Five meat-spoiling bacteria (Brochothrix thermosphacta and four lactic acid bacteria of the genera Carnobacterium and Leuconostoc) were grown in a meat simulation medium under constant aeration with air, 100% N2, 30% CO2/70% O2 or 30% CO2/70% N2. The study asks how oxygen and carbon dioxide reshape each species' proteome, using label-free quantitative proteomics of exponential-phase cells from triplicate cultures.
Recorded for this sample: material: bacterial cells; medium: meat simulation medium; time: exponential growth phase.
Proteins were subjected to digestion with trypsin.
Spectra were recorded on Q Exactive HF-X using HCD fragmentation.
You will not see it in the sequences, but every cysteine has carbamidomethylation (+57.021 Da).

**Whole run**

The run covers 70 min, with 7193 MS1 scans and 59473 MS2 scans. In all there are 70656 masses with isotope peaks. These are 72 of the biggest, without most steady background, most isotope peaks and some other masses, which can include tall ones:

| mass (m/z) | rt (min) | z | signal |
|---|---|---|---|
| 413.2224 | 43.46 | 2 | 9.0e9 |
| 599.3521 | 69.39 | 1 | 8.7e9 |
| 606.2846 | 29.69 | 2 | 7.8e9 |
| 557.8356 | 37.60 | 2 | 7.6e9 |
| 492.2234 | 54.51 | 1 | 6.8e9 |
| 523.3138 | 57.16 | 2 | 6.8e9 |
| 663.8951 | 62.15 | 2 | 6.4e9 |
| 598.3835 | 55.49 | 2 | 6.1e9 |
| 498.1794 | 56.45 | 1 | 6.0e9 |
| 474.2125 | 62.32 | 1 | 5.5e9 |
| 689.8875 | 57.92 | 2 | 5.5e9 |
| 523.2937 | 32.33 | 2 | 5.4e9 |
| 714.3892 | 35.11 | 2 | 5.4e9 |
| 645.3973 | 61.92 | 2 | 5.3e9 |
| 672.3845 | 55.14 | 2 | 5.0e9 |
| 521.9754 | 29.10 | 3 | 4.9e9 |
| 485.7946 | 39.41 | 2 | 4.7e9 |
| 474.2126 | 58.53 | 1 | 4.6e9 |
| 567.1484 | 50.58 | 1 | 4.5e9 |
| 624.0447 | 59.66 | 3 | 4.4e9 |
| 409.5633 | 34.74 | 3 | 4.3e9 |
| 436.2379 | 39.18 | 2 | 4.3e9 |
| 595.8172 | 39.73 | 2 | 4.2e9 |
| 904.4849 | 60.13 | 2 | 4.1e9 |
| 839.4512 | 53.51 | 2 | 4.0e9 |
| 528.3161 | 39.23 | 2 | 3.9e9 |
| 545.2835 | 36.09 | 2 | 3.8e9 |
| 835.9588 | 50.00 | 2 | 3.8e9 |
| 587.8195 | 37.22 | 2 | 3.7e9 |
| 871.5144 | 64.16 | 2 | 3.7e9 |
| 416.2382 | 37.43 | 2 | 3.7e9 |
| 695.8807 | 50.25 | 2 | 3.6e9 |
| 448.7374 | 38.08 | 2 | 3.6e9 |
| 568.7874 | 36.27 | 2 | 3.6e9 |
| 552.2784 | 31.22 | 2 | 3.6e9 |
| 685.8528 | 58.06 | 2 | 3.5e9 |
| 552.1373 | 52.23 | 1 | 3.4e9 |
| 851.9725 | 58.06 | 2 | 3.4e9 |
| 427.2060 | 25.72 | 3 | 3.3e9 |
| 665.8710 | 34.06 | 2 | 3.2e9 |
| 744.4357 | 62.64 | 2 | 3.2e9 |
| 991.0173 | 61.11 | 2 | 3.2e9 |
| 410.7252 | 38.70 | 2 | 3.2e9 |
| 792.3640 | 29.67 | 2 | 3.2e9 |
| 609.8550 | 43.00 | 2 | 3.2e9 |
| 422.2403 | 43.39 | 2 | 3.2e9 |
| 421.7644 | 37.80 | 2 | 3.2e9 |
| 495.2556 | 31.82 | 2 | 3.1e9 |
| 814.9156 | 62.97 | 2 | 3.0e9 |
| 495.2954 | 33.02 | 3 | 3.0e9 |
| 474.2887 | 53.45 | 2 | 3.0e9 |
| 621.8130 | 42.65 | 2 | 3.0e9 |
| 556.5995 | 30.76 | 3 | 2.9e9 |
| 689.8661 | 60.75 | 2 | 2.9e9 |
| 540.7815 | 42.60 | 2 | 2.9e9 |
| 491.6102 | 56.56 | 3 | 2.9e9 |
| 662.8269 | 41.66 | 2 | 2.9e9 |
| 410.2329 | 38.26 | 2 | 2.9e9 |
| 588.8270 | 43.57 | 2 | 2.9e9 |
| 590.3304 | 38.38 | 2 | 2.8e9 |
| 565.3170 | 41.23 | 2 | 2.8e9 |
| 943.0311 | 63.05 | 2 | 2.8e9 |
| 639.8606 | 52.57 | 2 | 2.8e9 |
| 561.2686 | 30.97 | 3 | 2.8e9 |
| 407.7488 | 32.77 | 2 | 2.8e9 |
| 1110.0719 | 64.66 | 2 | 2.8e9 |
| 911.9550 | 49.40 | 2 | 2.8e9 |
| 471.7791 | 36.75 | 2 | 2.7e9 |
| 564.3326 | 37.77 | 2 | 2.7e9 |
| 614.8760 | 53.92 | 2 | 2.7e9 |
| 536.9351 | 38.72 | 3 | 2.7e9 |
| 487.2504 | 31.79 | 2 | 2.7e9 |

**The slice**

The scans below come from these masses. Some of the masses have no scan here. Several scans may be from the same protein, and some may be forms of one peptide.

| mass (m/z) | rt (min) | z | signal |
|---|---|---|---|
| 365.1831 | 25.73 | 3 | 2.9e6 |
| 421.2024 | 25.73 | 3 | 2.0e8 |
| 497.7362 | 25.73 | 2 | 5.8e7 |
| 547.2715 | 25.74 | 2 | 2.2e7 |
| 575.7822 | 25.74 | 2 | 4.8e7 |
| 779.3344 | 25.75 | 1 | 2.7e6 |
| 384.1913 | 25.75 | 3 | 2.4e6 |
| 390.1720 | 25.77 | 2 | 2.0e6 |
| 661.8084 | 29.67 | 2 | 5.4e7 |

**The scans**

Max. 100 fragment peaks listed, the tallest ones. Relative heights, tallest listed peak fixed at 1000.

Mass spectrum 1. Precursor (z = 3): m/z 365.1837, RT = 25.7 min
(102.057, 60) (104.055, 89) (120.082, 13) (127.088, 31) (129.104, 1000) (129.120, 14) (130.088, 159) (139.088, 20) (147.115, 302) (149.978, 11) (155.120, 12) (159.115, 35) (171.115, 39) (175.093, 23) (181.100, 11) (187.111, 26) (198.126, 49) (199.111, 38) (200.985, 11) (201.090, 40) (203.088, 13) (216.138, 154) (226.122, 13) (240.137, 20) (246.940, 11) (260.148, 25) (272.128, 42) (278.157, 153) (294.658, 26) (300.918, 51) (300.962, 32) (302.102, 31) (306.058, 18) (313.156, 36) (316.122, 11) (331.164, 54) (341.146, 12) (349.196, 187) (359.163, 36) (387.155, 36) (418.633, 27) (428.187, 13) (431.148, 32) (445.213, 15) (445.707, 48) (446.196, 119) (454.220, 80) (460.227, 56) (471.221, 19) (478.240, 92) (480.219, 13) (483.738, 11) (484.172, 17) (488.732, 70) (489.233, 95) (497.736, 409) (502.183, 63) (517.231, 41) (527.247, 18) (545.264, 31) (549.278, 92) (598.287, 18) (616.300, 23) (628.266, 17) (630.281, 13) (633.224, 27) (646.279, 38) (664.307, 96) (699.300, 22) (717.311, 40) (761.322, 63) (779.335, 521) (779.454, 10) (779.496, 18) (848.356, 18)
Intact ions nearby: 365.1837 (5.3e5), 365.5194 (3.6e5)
Peak labels:
147.115: y1 +K
278.157: y2 +M
349.196: y3 +A
478.240: y4 +E
549.278: y5 +A
664.307: y6 +D
779.335: y7 +D
454.220: y8^2 +K
497.736: y9^2 +S
187.111: b2 +VS
545.264: b5 +KDD
616.300: b6 +A
129.104: y1-H2O
130.088: y1-NH3
260.148: y2-H2O
460.227: y4-H2O
761.322: y7-H2O
445.213: y8-H2O^2
445.707: y8-NH3^2
488.732: y9-H2O^2
598.287: b6-H2O
159.115: a2
175.093: int AM-CO
198.126: int SK-H2O
201.090: int AE
203.088: int AM
216.138: int SK
272.128: int AEA
302.102: int DDA
313.156: int SKD-H2O
331.164: int SKD
359.163: int KDD
387.155: int DAEA
431.148: int DDAE
446.196: int SKDD
102.057: E immonium
104.055: M immonium
First choice: VSKDDAEAMK, 0.99
Protein: Large ribosomal subunit protein bL12 (rplL, A0A2R7ZU75)

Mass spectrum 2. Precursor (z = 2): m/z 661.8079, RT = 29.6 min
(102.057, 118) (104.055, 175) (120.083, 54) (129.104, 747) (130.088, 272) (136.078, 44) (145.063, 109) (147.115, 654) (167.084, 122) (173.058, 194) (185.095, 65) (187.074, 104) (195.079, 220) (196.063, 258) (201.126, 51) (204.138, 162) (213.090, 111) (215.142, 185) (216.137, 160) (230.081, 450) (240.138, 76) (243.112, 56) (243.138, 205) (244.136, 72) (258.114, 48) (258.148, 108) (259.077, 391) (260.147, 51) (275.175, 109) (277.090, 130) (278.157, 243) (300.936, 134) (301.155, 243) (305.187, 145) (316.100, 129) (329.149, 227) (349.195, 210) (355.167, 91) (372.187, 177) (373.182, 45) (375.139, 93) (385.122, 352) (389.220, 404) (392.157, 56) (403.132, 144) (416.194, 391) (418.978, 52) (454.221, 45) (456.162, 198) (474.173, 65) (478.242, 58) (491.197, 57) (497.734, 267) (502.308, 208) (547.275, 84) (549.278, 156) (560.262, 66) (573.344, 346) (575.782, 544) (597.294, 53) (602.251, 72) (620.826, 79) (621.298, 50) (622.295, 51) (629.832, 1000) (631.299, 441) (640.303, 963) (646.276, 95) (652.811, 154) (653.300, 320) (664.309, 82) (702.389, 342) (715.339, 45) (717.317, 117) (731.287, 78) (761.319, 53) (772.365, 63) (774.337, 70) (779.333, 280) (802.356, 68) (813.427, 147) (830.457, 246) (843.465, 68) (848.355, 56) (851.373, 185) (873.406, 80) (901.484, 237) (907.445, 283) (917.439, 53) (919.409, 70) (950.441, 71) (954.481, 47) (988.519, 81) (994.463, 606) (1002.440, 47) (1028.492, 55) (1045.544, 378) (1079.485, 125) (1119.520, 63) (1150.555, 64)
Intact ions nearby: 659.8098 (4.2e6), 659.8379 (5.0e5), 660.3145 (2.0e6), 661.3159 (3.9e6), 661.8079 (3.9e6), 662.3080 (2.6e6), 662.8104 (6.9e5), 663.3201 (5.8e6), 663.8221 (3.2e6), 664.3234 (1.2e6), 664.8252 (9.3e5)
Relative to scan 1, this peptide measures about 229.07 Da heavier. Recurring here: that scan's y2, y3, y4, y5, y6, y7, y8^2 and y9^2. Moved by the same mass: scan 1's b5 to 774.337 (b7 here).
Peak labels:
147.115: y1 +K
278.157: y2 +M
349.195: y3 +A
478.242: y4 +E
549.278: y5 +A
664.309: y6 +D
779.333: y7 +D
454.221: y8^2 +K
994.463: y9 +S
497.734: y9^2
547.275: y10^2 +V
1150.555: y11 +G
575.782: y11^2
173.058: b1 +(carb)-E
230.081: b2 +G
329.149: b3 +V
774.337: b7
129.104: y1-H2O
130.088: y1-NH3
260.147: y2-H2O
761.319: y7-H2O
145.063: a1
301.155: a3
653.300: p-NH3^2
102.057: E immonium
104.055: M immonium
First choice: (carb)-EGVSKDDAEAMK, 0.90
Protein: Large ribosomal subunit protein bL12 (rplL, A0A2R7ZU75)

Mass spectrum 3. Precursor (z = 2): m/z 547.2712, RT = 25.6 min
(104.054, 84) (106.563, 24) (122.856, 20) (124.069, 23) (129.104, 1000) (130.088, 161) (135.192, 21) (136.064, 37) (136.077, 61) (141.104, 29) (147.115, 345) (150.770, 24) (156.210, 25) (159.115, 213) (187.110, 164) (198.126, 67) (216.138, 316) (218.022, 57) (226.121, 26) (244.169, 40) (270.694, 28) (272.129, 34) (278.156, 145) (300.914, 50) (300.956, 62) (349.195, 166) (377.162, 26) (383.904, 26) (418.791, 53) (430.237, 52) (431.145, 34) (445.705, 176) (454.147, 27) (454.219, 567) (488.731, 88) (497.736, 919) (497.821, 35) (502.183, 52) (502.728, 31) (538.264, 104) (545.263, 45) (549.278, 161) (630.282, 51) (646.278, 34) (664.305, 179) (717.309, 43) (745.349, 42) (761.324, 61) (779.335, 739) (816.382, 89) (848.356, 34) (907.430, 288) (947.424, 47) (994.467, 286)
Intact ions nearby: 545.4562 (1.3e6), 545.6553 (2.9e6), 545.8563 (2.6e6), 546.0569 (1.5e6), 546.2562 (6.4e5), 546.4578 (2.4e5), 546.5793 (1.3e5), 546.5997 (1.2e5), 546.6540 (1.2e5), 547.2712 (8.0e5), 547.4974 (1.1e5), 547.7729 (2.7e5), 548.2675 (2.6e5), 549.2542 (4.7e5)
Same neutral mass as scan 1, in a different charge state and at about the same time. Shared peaks include that scan's y1, y2, y3, y5, y6, y7, y8^2 and y9^2.
Peak labels:
147.115: y1 +K
278.156: y2 +M
349.195: y3 +A
549.278: y5 +AE
664.305: y6 +D
779.335: y7 +D
907.430: y8 +K
454.219: y8^2
994.467: y9 +S
497.736: y9^2
187.110: b2 +VS
430.237: b4 +KD
545.263: b5 +D
745.349: b7 +AE
816.382: b8 +A
947.424: b9 +M
129.104: y1-H2O
130.088: y1-NH3
761.324: y7-H2O
445.705: y8-NH3^2
488.731: y9-H2O^2
159.115: a2
538.264: p-H2O^2
198.126: int SK-H2O
216.138: int SK
272.129: int AEA
431.145: int DDAE
104.054: M immonium
First choice: VSKDDAEAMK, 0.99
Protein: Large ribosomal subunit protein bL12 (rplL, A0A2R7ZU75)

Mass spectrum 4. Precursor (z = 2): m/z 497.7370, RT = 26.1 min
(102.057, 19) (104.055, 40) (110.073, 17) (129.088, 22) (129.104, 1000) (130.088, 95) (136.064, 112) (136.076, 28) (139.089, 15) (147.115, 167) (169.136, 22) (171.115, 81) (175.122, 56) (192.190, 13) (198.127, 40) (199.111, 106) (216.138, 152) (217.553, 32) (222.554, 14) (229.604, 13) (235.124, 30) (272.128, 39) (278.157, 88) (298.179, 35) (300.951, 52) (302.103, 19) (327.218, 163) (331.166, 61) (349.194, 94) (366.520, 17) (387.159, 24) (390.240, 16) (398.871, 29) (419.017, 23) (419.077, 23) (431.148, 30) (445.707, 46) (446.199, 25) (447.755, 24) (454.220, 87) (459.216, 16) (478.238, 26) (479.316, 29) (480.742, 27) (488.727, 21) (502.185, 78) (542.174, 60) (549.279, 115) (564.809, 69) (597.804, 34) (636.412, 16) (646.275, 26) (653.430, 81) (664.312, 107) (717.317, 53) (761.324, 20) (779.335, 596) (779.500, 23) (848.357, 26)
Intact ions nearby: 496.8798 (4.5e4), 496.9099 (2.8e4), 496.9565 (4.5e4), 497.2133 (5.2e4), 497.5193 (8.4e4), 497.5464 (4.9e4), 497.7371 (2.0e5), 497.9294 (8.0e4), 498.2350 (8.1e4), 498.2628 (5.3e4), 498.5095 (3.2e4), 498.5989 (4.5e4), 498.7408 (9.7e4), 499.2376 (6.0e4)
Relative to scan 3, the neutral mass is about 99.07 Da lighter. The two peak together, so the shorter may have broken off the longer in the ion source. Recurring here: scan 3's y1, y2, y3, y5, y6, y7 and y8^2. Moved by the same mass: that scan's b4 to 331.166 (b3 here), b5 to 446.199 (b4 here), b7 to 646.275 (b6 here), b8 to 717.317 (b7 here), b9 to 848.357 (b8 here).
Peak labels:
147.115: y1 +K
278.157: y2 +M
349.194: y3 +A
478.238: y4 +E
549.279: y5 +A
664.312: y6 +D
779.335: y7 +D
454.220: y8^2 +K
216.138: b2 +SK
331.166: b3 +D
446.199: b4 +D
646.275: b6 +AE
717.317: b7 +A
848.357: b8 +M
129.104: y1-H2O
130.088: y1-NH3
761.324: y7-H2O
445.707: y8-NH3^2
198.127: b2-H2O
199.111: b2-NH3
488.727: p-H2O^2
272.128: int AEA
302.103: int DDA
387.159: int DAEA
431.148: int DDAE
102.057: E immonium
104.055: M immonium
First choice: SKDDAEAMK, 0.99
Protein: Large ribosomal subunit protein bL12 (rplL, A0A2R7ZU75)

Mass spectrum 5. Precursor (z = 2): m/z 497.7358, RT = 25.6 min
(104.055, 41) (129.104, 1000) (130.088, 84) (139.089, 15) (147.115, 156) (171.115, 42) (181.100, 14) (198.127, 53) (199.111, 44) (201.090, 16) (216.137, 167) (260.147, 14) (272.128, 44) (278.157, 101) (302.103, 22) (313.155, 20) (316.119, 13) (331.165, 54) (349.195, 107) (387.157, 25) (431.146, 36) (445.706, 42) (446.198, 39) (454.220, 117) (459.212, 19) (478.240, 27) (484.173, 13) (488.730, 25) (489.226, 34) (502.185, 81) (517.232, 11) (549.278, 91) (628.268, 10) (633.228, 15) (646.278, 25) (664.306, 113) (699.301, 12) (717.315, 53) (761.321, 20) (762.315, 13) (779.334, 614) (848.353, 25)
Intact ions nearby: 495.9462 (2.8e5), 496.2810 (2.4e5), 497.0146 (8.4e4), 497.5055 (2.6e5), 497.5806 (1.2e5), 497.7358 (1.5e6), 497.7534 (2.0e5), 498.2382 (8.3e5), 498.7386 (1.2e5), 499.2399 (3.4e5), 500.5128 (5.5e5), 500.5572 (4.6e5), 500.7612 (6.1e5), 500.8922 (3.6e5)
Same precursor as scan 4 and at about the same time. The peaks in common include scan 4's y1, y2, y3, y4, y5, y6, y7 and y8^2.
Peak labels:
147.115: y1 +K
278.157: y2 +M
349.195: y3 +A
478.240: y4 +E
549.278: y5 +A
664.306: y6 +D
779.334: y7 +D
454.220: y8^2 +K
216.137: b2 +SK
331.165: b3 +D
446.198: b4 +D
517.232: b5 +A
646.278: b6 +E
717.315: b7 +A
848.353: b8 +M
129.104: y1-H2O
130.088: y1-NH3
260.147: y2-H2O
761.321: y7-H2O
762.315: y7-NH3
445.706: y8-NH3^2
198.127: b2-H2O
199.111: b2-NH3
313.155: b3-H2O
628.268: b6-H2O
699.301: b7-H2O
488.730: p-H2O^2
489.226: p-NH3^2
201.090: int AE
272.128: int AEA
302.103: int DDA
316.119: int DAE
387.157: int DAEA
431.146: int DDAE
104.055: M immonium
First choice: SKDDAEAMK, 0.99
Protein: Large ribosomal subunit protein bL12 (rplL, A0A2R7ZU75)

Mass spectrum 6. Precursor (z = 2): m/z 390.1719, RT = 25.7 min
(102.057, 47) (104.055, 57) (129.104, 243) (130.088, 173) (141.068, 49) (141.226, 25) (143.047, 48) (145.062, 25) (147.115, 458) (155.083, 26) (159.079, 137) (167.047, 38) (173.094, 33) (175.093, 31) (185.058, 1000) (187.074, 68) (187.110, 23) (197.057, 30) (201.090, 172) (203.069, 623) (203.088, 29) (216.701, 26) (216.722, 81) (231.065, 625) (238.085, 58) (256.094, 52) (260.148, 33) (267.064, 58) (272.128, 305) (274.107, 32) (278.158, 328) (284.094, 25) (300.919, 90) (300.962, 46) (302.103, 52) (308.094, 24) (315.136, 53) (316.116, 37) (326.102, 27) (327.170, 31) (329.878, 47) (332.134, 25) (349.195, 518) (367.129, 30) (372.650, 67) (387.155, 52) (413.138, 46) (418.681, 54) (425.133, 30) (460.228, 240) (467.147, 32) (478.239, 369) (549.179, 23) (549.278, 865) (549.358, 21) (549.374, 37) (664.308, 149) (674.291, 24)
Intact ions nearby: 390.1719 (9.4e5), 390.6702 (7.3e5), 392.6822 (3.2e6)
Against scan 5, this peptide measures about 215.13 Da lighter. Recurring here: that scan's y1, y2, y3, y4, y5 and y6. Shifted by that mass: scan 5's b4 to 231.065 (b2 here), b5 to 302.103 (b3 here).
Peak labels:
147.115: y1 +K
278.158: y2 +M
349.195: y3 +A
478.239: y4 +E
549.278: y5 +A
664.308: y6 +D
231.065: b2 +DD
302.103: b3 +A
129.104: y1-H2O
130.088: y1-NH3
260.148: y2-H2O
460.228: y4-H2O
284.094: b3-H2O
413.138: b4-H2O
203.069: a2
274.107: a3
159.079: int DA-CO
173.094: int AE-CO
175.093: int AM-CO
187.074: int DA
201.090: int AE
203.088: int AM
272.128: int AEA
316.116: int DAE
332.134: int EAM
387.155: int DAEA
102.057: E immonium
104.055: M immonium
First choice: DDAEAMK, 0.99
Protein: Large ribosomal subunit protein bL12 (rplL, A0A2R7ZU75)

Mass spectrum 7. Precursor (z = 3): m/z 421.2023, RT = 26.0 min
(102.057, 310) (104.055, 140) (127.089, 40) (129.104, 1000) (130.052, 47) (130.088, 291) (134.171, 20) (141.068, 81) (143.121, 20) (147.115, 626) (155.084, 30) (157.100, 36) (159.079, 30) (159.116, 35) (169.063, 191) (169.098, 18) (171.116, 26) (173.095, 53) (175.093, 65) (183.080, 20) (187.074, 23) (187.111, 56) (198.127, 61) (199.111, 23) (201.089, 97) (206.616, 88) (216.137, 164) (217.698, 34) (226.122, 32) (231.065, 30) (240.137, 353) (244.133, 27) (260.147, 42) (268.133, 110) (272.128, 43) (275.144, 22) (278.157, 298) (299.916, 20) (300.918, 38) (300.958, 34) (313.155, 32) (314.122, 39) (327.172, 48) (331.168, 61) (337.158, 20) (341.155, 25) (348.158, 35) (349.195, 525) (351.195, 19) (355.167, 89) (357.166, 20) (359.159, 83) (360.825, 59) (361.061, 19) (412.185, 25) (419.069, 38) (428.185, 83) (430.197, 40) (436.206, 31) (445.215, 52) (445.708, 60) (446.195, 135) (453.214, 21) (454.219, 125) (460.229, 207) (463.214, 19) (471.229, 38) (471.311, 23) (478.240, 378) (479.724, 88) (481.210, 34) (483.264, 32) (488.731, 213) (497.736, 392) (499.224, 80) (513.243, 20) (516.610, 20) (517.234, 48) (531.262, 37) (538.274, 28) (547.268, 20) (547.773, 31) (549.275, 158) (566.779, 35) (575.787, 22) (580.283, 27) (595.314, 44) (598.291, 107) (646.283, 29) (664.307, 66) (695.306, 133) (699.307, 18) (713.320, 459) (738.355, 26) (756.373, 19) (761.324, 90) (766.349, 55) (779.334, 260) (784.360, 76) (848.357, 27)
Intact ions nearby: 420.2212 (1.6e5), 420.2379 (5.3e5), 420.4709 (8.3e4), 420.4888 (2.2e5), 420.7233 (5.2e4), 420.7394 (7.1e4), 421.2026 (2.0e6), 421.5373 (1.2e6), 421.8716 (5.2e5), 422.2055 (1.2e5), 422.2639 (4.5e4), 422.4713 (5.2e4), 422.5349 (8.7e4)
Relative to scan 2, this peptide measures about 61.02 Da lighter. The peaks in common include that scan's y4, y5, y6, y7, y8^2, y9^2, y10^2 and y11^2. Moved by the same mass: that scan's b2 to 169.063, b3 to 268.133, b7 to 713.320.
Peak labels:
147.115: y1 +K
278.157: y2 +M
349.195: y3 +A
478.240: y4 +E
549.275: y5 +A
275.144: y5^2
664.307: y6 +D
779.334: y7 +D
454.219: y8^2 +K
497.736: y9^2 +S
547.268: y10^2 +V
575.787: y11^2 +G
169.063: b2 +(pyro)-EG
268.133: b3 +V
355.167: b4 +S
483.264: b5 +K
598.291: b6 +D
713.320: b7 +D
357.166: b7^2
784.360: b8 +A
129.104: y1-H2O
130.088: y1-NH3
260.147: y2-H2O
460.229: y4-H2O
531.262: y5-H2O
761.324: y7-H2O
445.215: y8-H2O^2
445.708: y8-NH3^2
488.731: y9-H2O^2
566.779: y11-H2O^2
337.158: b4-H2O
580.283: b6-H2O
695.306: b7-H2O
348.158: b7-H2O^2
766.349: b8-H2O
141.068: a2
240.137: a3
327.172: a4
157.100: int GV
159.079: int DA-CO
159.116: int VS-CO
169.098: int VS-H2O
173.095: int AE-CO
183.080: int AE-H2O
187.074: int DA
187.111: int VS
198.127: int SK-H2O
201.089: int AE
216.137: int SK
231.065: int DD
244.133: int KD
272.128: int AEA
313.155: int SKD-H2O
331.168: int SKD
359.159: int KDD
430.197: int KDDA
446.195: int SKDD
102.057: E immonium
104.055: M immonium
First choice: (pyro)-EGVSKDDAEAMK, 0.75
Protein: Large ribosomal subunit protein bL12 (rplL, A0A2R7ZU75), if the peptide is right

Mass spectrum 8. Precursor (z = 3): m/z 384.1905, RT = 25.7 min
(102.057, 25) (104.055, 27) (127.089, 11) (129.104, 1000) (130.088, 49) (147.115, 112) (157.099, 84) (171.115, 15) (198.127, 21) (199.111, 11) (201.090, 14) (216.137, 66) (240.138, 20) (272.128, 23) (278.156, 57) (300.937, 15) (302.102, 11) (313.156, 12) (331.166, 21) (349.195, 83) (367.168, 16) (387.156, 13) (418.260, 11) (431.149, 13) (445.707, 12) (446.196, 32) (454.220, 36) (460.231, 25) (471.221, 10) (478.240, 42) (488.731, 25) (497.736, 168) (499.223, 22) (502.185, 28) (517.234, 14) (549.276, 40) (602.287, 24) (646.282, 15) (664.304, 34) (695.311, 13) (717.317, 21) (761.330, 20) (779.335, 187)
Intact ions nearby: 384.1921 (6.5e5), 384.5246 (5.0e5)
Relative to scan 1, the neutral mass is about 57.02 Da heavier. The two peak together, so the shorter may have broken off the longer in the ion source. The peaks in common include that scan's y2, y3, y4, y5, y6, y7, y8^2 and y9^2. Shifted by that mass: that scan's b5 to 602.287 (b6 here).
Peak labels:
147.115: y1 +K
278.156: y2 +M
349.195: y3 +A
478.240: y4 +E
549.276: y5 +A
664.304: y6 +D
779.335: y7 +D
454.220: y8^2 +K
497.736: y9^2 +S
157.099: b2 +GV
602.287: b6
130.088: y1-NH3
460.231: y4-H2O
761.330: y7-H2O
445.707: y8-NH3^2
488.731: y9-H2O^2
129.104: a2
216.137: a3
201.090: int AE
272.128: int AEA
302.102: int DDA
313.156: int SKD-H2O
331.166: int SKD
387.156: int DAEA
431.149: int DDAE
446.196: int SKDD
102.057: E immonium
104.055: M immonium
First choice: GVSKDDAEAMK, 0.99
Protein: Large ribosomal subunit protein bL12 (rplL, A0A2R7ZU75)

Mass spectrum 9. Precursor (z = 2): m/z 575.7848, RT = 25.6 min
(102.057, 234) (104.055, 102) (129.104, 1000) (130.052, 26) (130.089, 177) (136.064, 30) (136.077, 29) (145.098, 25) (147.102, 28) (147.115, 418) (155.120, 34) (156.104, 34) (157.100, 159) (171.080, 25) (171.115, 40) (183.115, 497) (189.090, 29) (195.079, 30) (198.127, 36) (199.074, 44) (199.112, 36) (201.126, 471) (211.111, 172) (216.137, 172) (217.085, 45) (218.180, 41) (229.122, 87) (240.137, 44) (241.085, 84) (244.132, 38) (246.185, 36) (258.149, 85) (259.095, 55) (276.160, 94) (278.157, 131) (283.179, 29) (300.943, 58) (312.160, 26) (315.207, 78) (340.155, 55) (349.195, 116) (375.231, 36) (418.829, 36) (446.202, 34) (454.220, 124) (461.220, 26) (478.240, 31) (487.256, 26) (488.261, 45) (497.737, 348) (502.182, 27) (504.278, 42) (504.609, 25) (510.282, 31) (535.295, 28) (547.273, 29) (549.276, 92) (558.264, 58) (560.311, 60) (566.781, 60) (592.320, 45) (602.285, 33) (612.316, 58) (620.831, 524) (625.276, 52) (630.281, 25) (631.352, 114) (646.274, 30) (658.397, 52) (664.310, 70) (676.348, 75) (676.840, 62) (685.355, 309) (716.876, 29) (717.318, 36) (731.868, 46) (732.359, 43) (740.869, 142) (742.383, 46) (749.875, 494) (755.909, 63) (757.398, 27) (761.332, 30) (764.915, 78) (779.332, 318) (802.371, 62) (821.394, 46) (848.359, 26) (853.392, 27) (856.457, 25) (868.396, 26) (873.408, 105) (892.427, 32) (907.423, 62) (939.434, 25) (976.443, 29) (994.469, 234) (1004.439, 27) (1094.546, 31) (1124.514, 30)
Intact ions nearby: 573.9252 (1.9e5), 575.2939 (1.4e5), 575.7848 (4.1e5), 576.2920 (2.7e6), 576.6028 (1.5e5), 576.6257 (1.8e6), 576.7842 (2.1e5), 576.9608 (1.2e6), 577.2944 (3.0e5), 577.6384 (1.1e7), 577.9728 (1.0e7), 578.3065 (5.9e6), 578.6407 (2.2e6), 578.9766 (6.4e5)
Same neutral mass as scan 8, at another charge and at about the same time. The peaks in common include that scan's y2, y3, y4, y5, y6, y7, y8^2 and y9^2.
Peak labels:
147.115: y1 +K
278.157: y2 +M
349.195: y3 +A
478.240: y4 +E
549.276: y5 +A
664.310: y6 +D
779.332: y7 +D
907.423: y8 +K
454.220: y8^2
994.469: y9 +S
497.737: y9^2
547.273: y10^2 +V
157.100: b2 +GV
244.132: b3 +S
487.256: b5 +KD
602.285: b6 +D
802.371: b8 +AE
873.408: b9 +A
1004.439: b10 +M
130.089: y1-NH3
461.220: y4-NH3
761.332: y7-H2O
976.443: y9-H2O
129.104: a2
216.137: a3
566.781: p-H2O^2
315.207: int VSK
102.057: E immonium
104.055: M immonium
First choice: GVSKDDAEAMK, 0.99
Protein: Large ribosomal subunit protein bL12 (rplL, A0A2R7ZU75)

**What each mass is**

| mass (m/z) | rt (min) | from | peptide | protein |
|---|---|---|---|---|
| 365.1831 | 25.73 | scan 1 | VSKDDAEAMK | rplL |
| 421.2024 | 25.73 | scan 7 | (pyro)-EGVSKDDAEAMK (uncertain) | rplL, if the peptide is right |
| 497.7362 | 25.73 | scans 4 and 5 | SKDDAEAMK | rplL |
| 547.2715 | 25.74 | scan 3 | VSKDDAEAMK | rplL |
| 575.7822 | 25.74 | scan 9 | GVSKDDAEAMK | rplL |
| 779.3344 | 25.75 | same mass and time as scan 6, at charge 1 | DDAEAMK | rplL |
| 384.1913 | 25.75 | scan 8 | GVSKDDAEAMK | rplL |
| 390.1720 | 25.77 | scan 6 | DDAEAMK | rplL |
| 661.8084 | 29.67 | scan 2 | (carb)-EGVSKDDAEAMK | rplL |

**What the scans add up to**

- Scans 1, 2, 3, 4, 5, 6, 8 and 9: 5 peptides of Large ribosomal subunit protein bL12 (rplL, A0A2R7ZU75). These scans cover residues 97-108 of its 121 residues. Scan 7 may belong here too.